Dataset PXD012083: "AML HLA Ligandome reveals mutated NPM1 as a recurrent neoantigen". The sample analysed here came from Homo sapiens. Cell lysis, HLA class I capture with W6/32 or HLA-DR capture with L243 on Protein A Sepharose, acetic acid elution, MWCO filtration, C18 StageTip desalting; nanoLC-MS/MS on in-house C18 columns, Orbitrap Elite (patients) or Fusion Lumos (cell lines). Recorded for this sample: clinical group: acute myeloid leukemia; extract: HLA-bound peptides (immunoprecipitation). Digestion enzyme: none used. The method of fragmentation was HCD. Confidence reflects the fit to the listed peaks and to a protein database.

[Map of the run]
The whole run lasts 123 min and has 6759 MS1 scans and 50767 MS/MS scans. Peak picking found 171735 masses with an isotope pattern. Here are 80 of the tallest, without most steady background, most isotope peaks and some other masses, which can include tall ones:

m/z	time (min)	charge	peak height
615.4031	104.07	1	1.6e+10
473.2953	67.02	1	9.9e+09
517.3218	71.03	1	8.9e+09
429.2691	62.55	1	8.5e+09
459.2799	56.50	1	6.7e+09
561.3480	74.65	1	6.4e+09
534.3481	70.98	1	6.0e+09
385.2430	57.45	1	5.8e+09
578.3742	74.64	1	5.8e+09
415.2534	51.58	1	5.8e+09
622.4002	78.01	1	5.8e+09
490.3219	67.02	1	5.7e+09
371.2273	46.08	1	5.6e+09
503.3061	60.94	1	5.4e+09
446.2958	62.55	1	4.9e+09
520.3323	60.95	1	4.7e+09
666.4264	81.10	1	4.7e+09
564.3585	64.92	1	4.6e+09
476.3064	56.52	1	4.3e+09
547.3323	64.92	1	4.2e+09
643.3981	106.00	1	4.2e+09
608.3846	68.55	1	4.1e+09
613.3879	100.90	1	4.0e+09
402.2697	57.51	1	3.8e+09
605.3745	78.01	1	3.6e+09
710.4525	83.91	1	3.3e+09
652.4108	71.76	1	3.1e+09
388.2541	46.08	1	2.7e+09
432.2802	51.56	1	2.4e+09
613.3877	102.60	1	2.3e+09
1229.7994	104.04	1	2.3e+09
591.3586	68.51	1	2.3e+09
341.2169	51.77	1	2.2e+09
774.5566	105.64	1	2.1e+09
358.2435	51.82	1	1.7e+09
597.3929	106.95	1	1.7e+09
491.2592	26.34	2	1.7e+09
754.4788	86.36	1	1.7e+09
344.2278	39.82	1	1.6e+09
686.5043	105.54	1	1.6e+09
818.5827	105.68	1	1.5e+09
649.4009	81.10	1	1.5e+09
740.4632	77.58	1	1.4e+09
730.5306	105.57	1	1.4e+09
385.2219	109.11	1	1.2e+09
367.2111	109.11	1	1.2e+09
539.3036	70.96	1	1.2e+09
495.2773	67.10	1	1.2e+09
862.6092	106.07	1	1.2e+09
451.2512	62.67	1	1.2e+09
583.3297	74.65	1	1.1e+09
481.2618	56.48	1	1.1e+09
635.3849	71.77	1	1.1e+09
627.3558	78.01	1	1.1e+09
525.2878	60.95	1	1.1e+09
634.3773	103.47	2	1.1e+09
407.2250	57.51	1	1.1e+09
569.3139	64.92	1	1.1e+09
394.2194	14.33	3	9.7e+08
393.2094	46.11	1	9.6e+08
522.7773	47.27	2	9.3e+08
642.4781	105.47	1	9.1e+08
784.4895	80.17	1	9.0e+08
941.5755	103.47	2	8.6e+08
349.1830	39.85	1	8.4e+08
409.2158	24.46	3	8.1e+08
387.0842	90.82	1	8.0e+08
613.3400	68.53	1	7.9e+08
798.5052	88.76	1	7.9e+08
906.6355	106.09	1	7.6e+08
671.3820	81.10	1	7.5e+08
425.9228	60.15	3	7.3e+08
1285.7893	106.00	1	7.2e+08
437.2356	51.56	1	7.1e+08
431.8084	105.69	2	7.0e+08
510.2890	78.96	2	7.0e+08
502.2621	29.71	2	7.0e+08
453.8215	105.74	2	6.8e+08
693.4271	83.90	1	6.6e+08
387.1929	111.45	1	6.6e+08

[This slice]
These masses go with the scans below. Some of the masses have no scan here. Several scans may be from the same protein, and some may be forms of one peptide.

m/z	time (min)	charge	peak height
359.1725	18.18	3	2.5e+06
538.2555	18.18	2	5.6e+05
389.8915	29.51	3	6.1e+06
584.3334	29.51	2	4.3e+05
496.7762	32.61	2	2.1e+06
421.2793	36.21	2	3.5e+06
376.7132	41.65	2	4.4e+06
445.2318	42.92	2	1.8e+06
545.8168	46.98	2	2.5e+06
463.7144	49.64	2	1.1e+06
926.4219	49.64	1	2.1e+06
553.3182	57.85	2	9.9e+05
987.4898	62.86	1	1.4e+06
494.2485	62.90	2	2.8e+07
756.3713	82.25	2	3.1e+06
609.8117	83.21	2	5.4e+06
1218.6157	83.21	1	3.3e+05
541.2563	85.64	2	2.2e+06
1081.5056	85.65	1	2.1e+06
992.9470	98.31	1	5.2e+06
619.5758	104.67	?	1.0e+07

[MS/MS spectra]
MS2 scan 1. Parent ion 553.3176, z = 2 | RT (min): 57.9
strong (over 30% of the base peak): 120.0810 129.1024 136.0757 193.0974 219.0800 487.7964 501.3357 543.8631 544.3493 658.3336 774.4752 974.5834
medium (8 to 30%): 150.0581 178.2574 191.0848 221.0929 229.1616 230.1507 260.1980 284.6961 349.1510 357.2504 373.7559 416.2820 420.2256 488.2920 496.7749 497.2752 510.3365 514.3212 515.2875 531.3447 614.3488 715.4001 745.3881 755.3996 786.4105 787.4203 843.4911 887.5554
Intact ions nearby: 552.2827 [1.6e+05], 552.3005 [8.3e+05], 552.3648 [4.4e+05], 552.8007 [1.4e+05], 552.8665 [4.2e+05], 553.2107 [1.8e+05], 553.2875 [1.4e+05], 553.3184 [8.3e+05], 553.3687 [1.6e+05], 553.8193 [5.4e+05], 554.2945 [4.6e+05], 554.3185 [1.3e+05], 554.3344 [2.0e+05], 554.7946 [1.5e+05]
Candidates, best first:
1. MSIDKAVTKL (confidence 0.99)
Protein: Polycomb protein SUZ12 (SUZ12, Q15022)
Peaks accounted for:
| m/z | ion |
|---|---|
| 191.0848 | a_2 |
| 219.0800 | b_2 |
| 260.1980 | y_2 |
| 487.7964 | y_9^2 |
| 514.3212 | y_5-NH3 |
| 531.3447 | y_5 |
| 745.3881 | b_7 |
| 774.4752 | y_7 |
| 887.5554 | y_8 |
| 974.5834 | y_9 |

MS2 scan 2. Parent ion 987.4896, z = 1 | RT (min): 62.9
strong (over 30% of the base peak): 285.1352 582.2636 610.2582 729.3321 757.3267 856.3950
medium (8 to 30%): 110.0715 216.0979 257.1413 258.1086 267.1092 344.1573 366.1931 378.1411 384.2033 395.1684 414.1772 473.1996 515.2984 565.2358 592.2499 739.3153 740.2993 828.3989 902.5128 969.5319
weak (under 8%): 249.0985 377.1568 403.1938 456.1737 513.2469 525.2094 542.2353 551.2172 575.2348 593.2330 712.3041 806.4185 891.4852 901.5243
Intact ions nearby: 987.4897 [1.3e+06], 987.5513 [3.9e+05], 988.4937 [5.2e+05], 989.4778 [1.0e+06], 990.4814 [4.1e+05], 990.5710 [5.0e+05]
Candidates, best first:
1. SQQEHFVL (confidence 0.99)
Protein: N-acetyltransferase ESCO2 (ESCO2, Q56NI9)
Peaks accounted for:
| m/z | ion |
|---|---|
| 110.0715 | H immonium |
| 216.0979 | b_2 |
| 249.0985 | int EH-H2O |
| 257.1413 | int HF-CO |
| 258.1086 | int QE |
| 267.1092 | int EH |
| 285.1352 | int HF |
| 344.1573 | b_3 |
| 377.1568 | int QEH-H2O |
| 384.2033 | int HFV |
| 395.1684 | int QEH |
| 414.1772 | int EHF |
| 456.1737 | b_4-NH3 |
| 473.1996 | b_4 |
| 513.2469 | int EHFV |
| 515.2984 | y_4 |
| 542.2353 | int QEHF |
| 582.2636 | a_5 |
| 592.2499 | b_5-H2O |
| 593.2330 | b_5-NH3 |
| 610.2582 | b_5 |
| 729.3321 | a_6 |
| 739.3153 | b_6-H2O |
| 740.2993 | b_6-NH3 |
| 757.3267 | b_6 |
| 828.3989 | a_7 |
| 856.3950 | b_7 |

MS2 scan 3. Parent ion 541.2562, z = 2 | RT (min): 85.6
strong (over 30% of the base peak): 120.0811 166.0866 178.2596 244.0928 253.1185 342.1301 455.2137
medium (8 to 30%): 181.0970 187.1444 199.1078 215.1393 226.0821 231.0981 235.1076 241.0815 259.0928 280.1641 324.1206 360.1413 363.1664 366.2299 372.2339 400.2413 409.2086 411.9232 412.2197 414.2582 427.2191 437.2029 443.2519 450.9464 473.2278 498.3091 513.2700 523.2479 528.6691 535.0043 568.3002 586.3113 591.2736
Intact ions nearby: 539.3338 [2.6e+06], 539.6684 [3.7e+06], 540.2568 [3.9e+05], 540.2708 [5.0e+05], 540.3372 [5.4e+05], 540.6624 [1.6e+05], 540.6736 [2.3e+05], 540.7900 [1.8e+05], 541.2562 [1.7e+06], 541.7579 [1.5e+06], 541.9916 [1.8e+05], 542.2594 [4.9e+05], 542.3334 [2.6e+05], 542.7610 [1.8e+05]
Candidates, best first:
1. EETLLDQSF (confidence 0.99)
Protein: TIMELESS-interacting protein (TIPIN, Q9BVW5)
Peaks accounted for:
| m/z | ion |
|---|---|
| 120.0811 | F immonium |
| 166.0866 | y_1 |
| 187.1444 | int TL-CO |
| 215.1393 | int TL |
| 231.0981 | a_2 |
| 235.1076 | y_2-H2O |
| 241.0815 | b_2-H2O |
| 244.0928 | int DQ |
| 253.1185 | y_2 |
| 259.0928 | b_2 |
| 342.1301 | b_3-H2O |
| 360.1413 | b_3 |
| 363.1664 | y_3-H2O |
| 443.2519 | int TLLD |
| 455.2137 | b_4-H2O |
| 473.2278 | b_4 |
| 568.3002 | b_5-H2O |
| 586.3113 | b_5 |
| 591.2736 | y_5-H2O |

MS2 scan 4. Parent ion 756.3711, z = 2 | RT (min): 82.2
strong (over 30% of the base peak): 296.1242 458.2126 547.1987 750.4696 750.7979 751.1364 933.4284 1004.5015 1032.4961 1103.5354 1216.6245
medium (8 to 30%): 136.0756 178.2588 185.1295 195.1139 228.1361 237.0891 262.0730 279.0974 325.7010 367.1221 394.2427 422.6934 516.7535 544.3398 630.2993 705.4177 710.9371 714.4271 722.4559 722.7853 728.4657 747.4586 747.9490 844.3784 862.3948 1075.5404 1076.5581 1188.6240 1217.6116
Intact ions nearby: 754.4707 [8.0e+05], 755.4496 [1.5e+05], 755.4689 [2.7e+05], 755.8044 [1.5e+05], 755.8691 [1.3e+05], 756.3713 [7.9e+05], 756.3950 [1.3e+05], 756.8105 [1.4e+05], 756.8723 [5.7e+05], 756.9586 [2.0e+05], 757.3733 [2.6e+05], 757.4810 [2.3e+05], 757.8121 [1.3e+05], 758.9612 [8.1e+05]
Candidates, best first:
1. RLMNDMTAVALNY (confidence 0.99)
Protein: Heat shock protein 105 kDa (HSPH1, Q92598)
Peaks accounted for:
| m/z | ion |
|---|---|
| 136.0756 | Y immonium |
| 185.1295 | int AL |
| 228.1361 | int LN |
| 279.0974 | y_2-NH3 |
| 296.1242 | y_2 |
| 422.6934 | b_7-H2O^2 |
| 458.2126 | b_8-H2O^2 |
| 516.7535 | b_9^2 |
| 630.2993 | b_5 |
| 844.3784 | b_7-H2O |
| 862.3948 | b_7 |
| 933.4284 | b_8 |
| 1004.5015 | a_9 |
| 1032.4961 | b_9 |
| 1075.5404 | a_10 |
| 1103.5354 | b_10 |
| 1188.6240 | a_11 |
| 1216.6245 | b_11 |

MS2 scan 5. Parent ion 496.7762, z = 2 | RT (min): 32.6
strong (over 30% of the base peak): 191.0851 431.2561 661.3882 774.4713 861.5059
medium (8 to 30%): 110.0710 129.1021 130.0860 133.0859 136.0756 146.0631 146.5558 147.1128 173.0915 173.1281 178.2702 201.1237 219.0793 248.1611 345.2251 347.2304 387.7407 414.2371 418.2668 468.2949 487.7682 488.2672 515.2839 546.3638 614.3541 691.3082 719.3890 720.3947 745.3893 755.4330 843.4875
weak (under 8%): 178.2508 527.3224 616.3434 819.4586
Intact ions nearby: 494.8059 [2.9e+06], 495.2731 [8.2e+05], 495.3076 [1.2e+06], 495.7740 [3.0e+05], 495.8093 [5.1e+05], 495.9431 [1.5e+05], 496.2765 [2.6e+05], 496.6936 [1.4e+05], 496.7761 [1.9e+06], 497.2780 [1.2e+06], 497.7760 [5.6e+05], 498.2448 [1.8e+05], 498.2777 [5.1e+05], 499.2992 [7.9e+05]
Relative to scan 1, this peptide measures about 113.08 Da lighter. Recurring here: scan 1's b_2 and b_7. Moved by the same mass: that scan's y_2 to 147.1128 (y_1 here), y_5 to 418.2668 (y_4 here), y_7 to 661.3882 (y_6 here), y_8 to 774.4713 (y_7 here), y_9 to 861.5059 (y_8 here).
Candidates, best first:
1. MSIDKAVTK (confidence 0.99)
Protein: Polycomb protein SUZ12 (SUZ12, Q15022)
Peaks accounted for:
| m/z | ion |
|---|---|
| 129.1021 | y_1-H2O |
| 130.0860 | y_1-NH3 |
| 147.1128 | y_1 |
| 191.0851 | a_2 |
| 201.1237 | y_4-NH3^2 |
| 219.0793 | b_2 |
| 248.1611 | y_2 |
| 347.2304 | y_3 |
| 387.7407 | y_7^2 |
| 414.2371 | int DKAV |
| 418.2668 | y_4 |
| 431.2561 | y_8^2 |
| 487.7682 | precursor-H2O^2 |
| 488.2672 | precursor-NH3^2 |
| 546.3638 | y_5 |
| 661.3882 | y_6 |
| 745.3893 | b_7 |
| 774.4713 | y_7 |
| 843.4875 | y_8-H2O |
| 861.5059 | y_8 |

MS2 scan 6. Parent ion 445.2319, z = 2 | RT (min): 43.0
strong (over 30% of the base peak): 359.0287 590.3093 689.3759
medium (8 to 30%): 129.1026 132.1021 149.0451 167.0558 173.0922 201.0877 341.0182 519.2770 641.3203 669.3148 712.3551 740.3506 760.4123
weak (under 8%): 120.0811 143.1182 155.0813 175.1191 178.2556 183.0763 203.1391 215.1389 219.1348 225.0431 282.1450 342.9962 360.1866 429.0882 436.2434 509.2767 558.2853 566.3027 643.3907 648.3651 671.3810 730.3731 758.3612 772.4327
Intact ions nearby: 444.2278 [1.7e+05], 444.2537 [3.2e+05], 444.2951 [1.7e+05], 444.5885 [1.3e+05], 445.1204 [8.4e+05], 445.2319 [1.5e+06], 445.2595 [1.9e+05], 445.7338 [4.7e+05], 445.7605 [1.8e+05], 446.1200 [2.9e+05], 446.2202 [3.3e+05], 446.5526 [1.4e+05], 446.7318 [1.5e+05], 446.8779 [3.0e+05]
Candidates, best first:
1. EAVARGCAL (confidence 0.99)
Protein: Heat shock protein 105 kDa (HSPH1, Q92598) (or a close relative)
Peaks accounted for:
| m/z | ion |
|---|---|
| 132.1021 | y_1 |
| 173.0922 | a_2 |
| 183.0763 | b_2-H2O |
| 201.0877 | b_2 |
| 203.1391 | y_2 |
| 282.1450 | b_3-H2O |
| 519.2770 | y_5 |
| 566.3027 | b_6-H2O |
| 590.3093 | y_6 |
| 669.3148 | b_7-H2O |
| 689.3759 | y_7 |
| 740.3506 | b_8-H2O |
| 758.3612 | b_8 |
| 760.4123 | y_8 |

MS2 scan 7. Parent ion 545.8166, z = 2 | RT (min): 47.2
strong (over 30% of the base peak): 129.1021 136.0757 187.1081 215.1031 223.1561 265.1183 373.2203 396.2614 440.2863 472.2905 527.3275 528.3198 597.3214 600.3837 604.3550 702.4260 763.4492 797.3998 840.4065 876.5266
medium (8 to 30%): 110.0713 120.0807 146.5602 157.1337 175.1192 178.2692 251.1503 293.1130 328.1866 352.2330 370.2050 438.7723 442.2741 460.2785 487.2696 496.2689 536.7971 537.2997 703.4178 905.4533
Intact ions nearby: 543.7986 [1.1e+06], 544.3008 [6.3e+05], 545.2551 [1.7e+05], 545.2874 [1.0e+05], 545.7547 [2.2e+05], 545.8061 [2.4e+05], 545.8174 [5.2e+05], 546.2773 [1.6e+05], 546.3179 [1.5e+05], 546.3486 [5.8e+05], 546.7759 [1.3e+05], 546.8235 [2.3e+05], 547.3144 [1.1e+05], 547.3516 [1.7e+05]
Candidates, best first:
1. VDLLSALGFR (confidence 0.40)
2. VDLKAELFR (confidence 0.20)
Fragments explained for the first candidate:
| m/z | ion |
|---|---|
| 120.0807 | F immonium |
| 175.1192 | y_1 |
| 187.1081 | a_2 |
| 215.1031 | b_2 |
| 328.1866 | b_3 |
| 373.2203 | y_7-H2O^2 |
| 438.7723 | y_8^2 |
| 537.2997 | precursor-NH3^2 |
| 763.4492 | y_7 |
| 876.5266 | y_8 |

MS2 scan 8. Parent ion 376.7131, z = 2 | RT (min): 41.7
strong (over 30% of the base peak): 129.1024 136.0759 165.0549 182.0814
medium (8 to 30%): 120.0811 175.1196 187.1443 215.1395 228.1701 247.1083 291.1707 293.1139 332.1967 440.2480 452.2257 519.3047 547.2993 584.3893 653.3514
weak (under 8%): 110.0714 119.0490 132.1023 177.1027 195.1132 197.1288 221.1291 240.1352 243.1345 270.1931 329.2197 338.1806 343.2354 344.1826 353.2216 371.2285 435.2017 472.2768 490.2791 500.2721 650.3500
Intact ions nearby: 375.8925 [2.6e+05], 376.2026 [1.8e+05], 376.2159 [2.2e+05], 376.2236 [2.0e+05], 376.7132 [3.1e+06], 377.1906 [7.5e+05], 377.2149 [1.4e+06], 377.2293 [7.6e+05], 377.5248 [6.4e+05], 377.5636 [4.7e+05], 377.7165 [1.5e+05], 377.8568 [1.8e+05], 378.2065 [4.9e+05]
Candidates, best first: unidentified

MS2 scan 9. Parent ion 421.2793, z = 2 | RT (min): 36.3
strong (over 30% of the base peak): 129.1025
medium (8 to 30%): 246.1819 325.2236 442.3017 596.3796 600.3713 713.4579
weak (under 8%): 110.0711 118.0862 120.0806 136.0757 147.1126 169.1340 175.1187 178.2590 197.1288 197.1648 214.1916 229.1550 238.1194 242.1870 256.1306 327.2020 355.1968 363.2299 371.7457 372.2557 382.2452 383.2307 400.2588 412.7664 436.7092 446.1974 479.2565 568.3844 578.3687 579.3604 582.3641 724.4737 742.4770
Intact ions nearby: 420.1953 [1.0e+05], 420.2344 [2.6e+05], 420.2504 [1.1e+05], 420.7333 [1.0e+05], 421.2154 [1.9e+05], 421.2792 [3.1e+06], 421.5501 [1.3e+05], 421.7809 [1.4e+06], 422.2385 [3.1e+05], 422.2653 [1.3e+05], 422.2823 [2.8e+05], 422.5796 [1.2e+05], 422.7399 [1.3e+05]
Candidates, best first:
1. KIGTPVKV (confidence 0.99)
Protein: Heat shock protein 105 kDa (HSPH1, Q92598)
Peaks accounted for:
| m/z | ion |
|---|---|
| 118.0862 | y_1 |
| 214.1916 | a_2 |
| 229.1550 | y_2-NH3 |
| 238.1194 | int GTP-H2O |
| 242.1870 | b_2 |
| 246.1819 | y_2 |
| 256.1306 | int GTP |
| 325.2236 | int PVK |
| 355.1968 | int GTPV |
| 382.2452 | b_4-H2O |
| 383.2307 | b_4-NH3 |
| 400.2588 | b_4 |
| 412.7664 | precursor-NH3^2 |
| 442.3017 | y_4 |
| 568.3844 | a_6 |
| 578.3687 | b_6-H2O |
| 579.3604 | b_6-NH3 |
| 582.3641 | y_6-H2O |
| 596.3796 | b_6 |
| 600.3713 | y_6 |
| 713.4579 | y_7 |
| 724.4737 | b_7 |

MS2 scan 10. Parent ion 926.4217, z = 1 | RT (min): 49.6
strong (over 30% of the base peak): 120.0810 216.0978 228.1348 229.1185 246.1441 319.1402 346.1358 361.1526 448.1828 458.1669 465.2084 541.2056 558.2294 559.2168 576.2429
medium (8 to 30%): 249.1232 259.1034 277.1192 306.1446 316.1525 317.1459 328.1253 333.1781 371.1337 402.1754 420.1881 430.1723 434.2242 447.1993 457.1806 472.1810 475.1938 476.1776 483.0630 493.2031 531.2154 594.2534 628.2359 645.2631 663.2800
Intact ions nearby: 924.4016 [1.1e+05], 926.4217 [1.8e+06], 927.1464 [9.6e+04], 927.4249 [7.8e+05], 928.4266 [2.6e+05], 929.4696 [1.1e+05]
Candidates, best first:
1. SSNGFTSQV (confidence 0.99)
Protein: ETS-related transcription factor Elf-1 (ELF1, P32519)
Peaks accounted for:
| m/z | ion |
|---|---|
| 120.0810 | F immonium |
| 228.1348 | y_2-H2O |
| 246.1441 | y_2 |
| 259.1034 | int SNG |
| 306.1446 | int GFT |
| 317.1459 | int TSQ |
| 319.1402 | int NGF |
| 328.1253 | b_4-H2O |
| 333.1781 | y_3 |
| 346.1358 | b_4 |
| 420.1881 | int NGFT |
| 434.2242 | y_4 |
| 465.2084 | a_5 |
| 475.1938 | b_5-H2O |
| 476.1776 | b_5-NH3 |
| 493.2031 | b_5 |
| 576.2429 | b_6-H2O |
| 594.2534 | b_6 |
| 663.2800 | b_7-H2O |

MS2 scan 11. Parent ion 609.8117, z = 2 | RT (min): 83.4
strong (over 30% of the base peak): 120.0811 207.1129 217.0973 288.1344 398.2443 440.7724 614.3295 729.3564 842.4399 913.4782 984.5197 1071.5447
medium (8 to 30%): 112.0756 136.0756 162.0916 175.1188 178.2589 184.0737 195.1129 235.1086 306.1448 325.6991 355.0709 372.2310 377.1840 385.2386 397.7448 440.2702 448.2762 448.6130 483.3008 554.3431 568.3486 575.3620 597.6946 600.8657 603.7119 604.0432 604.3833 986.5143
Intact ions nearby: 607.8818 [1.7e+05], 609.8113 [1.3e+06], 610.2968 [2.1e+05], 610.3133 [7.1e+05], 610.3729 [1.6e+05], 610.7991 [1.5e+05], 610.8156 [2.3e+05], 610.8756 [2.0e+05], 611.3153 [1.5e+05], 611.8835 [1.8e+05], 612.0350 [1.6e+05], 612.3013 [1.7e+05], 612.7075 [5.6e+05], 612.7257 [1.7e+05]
Candidates, best first:
1. FSAAIDYYLR (confidence 0.99)
Protein: Mitochondrial import inner membrane translocase subunit Tim22 (TIMM22, Q9Y584)
Peaks accounted for:
| m/z | ion |
|---|---|
| 120.0811 | F immonium |
| 136.0756 | Y immonium |
| 175.1188 | y_1 |
| 207.1129 | a_2 |
| 217.0973 | b_2-H2O |
| 235.1086 | b_2 |
| 288.1344 | b_3-H2O |
| 306.1448 | b_3 |
| 377.1840 | b_4 |
| 614.3295 | y_4 |
| 729.3564 | y_5 |
| 842.4399 | y_6 |
| 913.4782 | y_7 |
| 984.5197 | y_8 |
| 1071.5447 | y_9 |

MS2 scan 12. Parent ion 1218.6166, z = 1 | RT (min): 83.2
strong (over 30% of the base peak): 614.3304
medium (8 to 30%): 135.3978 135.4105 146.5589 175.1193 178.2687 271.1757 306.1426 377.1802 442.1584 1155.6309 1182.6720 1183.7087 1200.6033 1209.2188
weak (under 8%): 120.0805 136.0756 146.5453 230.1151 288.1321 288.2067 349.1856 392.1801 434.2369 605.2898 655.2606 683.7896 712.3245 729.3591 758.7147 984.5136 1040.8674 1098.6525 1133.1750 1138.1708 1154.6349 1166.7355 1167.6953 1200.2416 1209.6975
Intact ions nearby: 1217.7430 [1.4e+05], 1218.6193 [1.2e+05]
The same neutral mass as scan 11, at another charge and at about the same time. Recurring here: scan 11's b_3, b_4, y_1, y_4, y_5 and y_8.
Candidates, best first:
1. FSAAIDYYLR (confidence 0.99)
Protein: Mitochondrial import inner membrane translocase subunit Tim22 (TIMM22, Q9Y584)
Peaks accounted for:
| m/z | ion |
|---|---|
| 120.0805 | F immonium |
| 136.0756 | Y immonium |
| 175.1193 | y_1 |
| 230.1151 | int SAA |
| 288.2067 | y_2 |
| 306.1426 | b_3 |
| 349.1856 | a_4 |
| 377.1802 | b_4 |
| 392.1801 | int IDY |
| 442.1584 | int DYY |
| 605.2898 | b_6 |
| 614.3304 | y_4 |
| 712.3245 | y_5-NH3 |
| 729.3591 | y_5 |
| 984.5136 | y_8 |
| 1200.6033 | precursor-H2O |

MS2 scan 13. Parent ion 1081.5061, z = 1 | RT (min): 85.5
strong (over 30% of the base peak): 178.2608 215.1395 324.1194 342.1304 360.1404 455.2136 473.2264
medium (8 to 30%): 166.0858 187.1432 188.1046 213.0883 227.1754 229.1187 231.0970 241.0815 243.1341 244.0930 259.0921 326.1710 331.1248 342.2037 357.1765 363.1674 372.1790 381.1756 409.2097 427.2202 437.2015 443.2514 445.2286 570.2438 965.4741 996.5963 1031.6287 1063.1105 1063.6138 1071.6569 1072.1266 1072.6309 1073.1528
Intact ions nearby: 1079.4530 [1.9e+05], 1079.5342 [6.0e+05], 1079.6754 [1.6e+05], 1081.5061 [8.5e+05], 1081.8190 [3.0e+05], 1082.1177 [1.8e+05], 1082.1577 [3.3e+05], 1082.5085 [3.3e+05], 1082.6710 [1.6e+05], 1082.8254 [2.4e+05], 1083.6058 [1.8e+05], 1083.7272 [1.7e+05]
Same neutral mass as scan 3, at another charge and at about the same time. Shared peaks include scan 3's b_2, b_3, b_4 and y_1.
Candidates, best first:
1. EETLLDQSF (confidence 0.99)
Protein: TIMELESS-interacting protein (TIPIN, Q9BVW5)
Peaks accounted for:
| m/z | ion |
|---|---|
| 166.0858 | y_1 |
| 231.0970 | a_2 |
| 259.0921 | b_2 |
| 331.1248 | int DQS |
| 342.2037 | int LLD |
| 357.1765 | int LDQ |
| 360.1404 | b_3 |
| 363.1674 | y_3-H2O |
| 381.1756 | y_3 |
| 443.2514 | int TLLD |
| 445.2286 | a_4 |
| 455.2136 | b_4-H2O |
| 473.2264 | b_4 |

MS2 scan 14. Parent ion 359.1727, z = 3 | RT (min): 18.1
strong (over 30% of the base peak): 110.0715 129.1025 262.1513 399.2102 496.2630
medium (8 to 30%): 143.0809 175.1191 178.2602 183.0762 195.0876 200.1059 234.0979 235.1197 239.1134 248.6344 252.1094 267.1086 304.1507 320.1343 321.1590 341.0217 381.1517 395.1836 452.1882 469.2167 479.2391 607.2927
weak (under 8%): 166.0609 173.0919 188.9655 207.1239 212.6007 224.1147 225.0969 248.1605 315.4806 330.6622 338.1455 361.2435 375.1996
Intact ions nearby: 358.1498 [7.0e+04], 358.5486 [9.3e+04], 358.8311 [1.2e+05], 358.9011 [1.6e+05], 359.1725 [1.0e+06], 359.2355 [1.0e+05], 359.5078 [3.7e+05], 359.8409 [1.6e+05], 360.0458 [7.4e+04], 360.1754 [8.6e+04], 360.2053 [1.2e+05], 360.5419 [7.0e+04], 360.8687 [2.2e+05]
Candidates, best first:
1. GGHEAQPHSR (confidence 0.99)
Protein: Myeloblastin (PRTN3, P24158)
Peaks accounted for:
| m/z | ion |
|---|---|
| 110.0715 | H immonium |
| 175.1191 | y_1 |
| 195.0876 | int GH |
| 200.1059 | y_3^2 |
| 207.1239 | int PH-CO |
| 224.1147 | a_3 |
| 225.0969 | int HS |
| 234.0979 | b_3-H2O |
| 235.1197 | int PH |
| 239.1134 | int HE-CO |
| 248.6344 | y_4^2 |
| 252.1094 | b_3 |
| 262.1513 | y_2 |
| 267.1086 | int HE |
| 304.1507 | y_5-NH3^2 |
| 320.1343 | int HEA-H2O |
| 321.1590 | y_8^3 |
| 338.1455 | int HEA |
| 381.1517 | b_4 |
| 399.2102 | y_3 |
| 452.1882 | b_5 |
| 479.2391 | y_4-NH3 |
| 496.2630 | y_4 |
| 607.2927 | y_5-NH3 |

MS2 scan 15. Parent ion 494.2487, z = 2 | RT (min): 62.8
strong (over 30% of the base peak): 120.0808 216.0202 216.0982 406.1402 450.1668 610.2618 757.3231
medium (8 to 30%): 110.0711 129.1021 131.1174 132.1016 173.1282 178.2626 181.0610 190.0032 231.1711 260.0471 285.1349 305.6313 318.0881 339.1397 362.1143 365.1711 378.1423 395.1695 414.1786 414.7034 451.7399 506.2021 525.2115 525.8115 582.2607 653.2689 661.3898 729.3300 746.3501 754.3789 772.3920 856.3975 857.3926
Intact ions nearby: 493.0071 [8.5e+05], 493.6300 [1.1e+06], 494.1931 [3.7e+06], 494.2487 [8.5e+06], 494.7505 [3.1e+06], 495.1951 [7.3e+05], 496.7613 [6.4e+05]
The same neutral mass as scan 2, at another charge and at about the same time. Shared peaks include scan 2's b_2, b_5, b_6 and b_7.
Candidates, best first:
1. SQQEHFVL (confidence 0.95)
Protein: N-acetyltransferase ESCO2 (ESCO2, Q56NI9)
Peaks accounted for:
| m/z | ion |
|---|---|
| 110.0711 | H immonium |
| 120.0808 | F immonium |
| 132.1016 | y_1 |
| 216.0982 | b_2 |
| 231.1711 | y_2 |
| 305.6313 | b_5^2 |
| 395.1695 | int QEH |
| 414.1786 | int EHF |
| 582.2607 | a_5 |
| 610.2618 | b_5 |
| 729.3300 | a_6 |
| 754.3789 | y_6-H2O |
| 757.3231 | b_6 |
| 772.3920 | y_6 |
| 856.3975 | b_7 |

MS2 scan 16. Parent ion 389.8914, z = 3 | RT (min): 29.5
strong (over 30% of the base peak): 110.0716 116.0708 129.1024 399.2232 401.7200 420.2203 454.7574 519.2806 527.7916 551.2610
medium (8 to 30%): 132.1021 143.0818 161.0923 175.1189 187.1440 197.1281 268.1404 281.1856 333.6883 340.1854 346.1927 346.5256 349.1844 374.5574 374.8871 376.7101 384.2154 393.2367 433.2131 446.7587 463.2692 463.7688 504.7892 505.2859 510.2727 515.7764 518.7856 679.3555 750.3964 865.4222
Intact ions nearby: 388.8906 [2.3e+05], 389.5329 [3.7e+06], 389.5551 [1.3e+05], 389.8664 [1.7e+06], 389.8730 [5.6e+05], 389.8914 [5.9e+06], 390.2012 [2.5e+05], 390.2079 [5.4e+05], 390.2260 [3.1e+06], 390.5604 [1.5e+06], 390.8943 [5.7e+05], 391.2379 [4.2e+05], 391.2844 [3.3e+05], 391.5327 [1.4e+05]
Candidates, best first:
1. [Gln->pyro-Glu]-QRIERNKQL (confidence 0.98)
Protein: TIMELESS-interacting protein (TIPIN, Q9BVW5)
Peaks accounted for:
| m/z | ion |
|---|---|
| 132.1021 | y_1 |
| 268.1404 | b_2 |
| 333.6883 | b_5^2 |
| 384.2154 | precursor-NH3^3 |
| 454.7574 | b_7^2 |
| 510.2727 | b_4 |
| 518.7856 | b_8^2 |
Probably mixed in: STIDAKMASSR, charge 3, m/z 389.53; its peaks: y_1 175.1189, y_3 349.1844, y_4 420.2203, y_5 551.2610, y_6 679.3555, y_7 750.3964, y_8 865.4222

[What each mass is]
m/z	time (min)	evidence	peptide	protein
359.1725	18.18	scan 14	GGHEAQPHSR	PRTN3
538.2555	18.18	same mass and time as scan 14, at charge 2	GGHEAQPHSR	PRTN3
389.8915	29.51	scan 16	[Gln->pyro-Glu]-QRIERNKQL	TIPIN
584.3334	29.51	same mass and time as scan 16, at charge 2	[Gln->pyro-Glu]-QRIERNKQL	TIPIN
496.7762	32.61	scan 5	MSIDKAVTK	SUZ12
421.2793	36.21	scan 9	KIGTPVKV	HSPH1
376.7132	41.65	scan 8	not assigned	-
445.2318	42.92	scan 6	EAVARGCAL	HSPH1 (or a close relative)
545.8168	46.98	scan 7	VDLLSALGFR (only a guess)	-
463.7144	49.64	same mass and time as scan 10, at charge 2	SSNGFTSQV	ELF1
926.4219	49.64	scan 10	SSNGFTSQV	ELF1
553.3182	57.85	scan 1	MSIDKAVTKL	SUZ12
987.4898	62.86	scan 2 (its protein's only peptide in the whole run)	SQQEHFVL	ESCO2 (rests on one peptide)
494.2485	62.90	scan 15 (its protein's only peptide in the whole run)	SQQEHFVL	ESCO2 (rests on one peptide)
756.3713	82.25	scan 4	RLMNDMTAVALNY	HSPH1
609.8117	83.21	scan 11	FSAAIDYYLR	TIMM22
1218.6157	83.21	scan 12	FSAAIDYYLR	TIMM22
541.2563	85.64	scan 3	EETLLDQSF	TIPIN
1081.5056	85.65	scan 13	EETLLDQSF	TIPIN
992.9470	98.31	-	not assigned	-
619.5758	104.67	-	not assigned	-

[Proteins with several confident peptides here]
- Scans 1 and 5: 2 peptides of Polycomb protein SUZ12 (SUZ12, Q15022). These scans cover residues 672-681 of its 739 residues.
- Scans 3, 13 and 16: 2 peptides of TIMELESS-interacting protein (TIPIN, Q9BVW5). These scans cover residues 201-209 and 275-283 of its 301 residues.
- Scans 4, 6 and 9: 3 peptides of Heat shock protein 105 kDa (HSPH1, Q92598). These scans cover residues 169-181, 370-378 and 697-704 of its 858 residues. 1 of the peptides could also come from a close relative.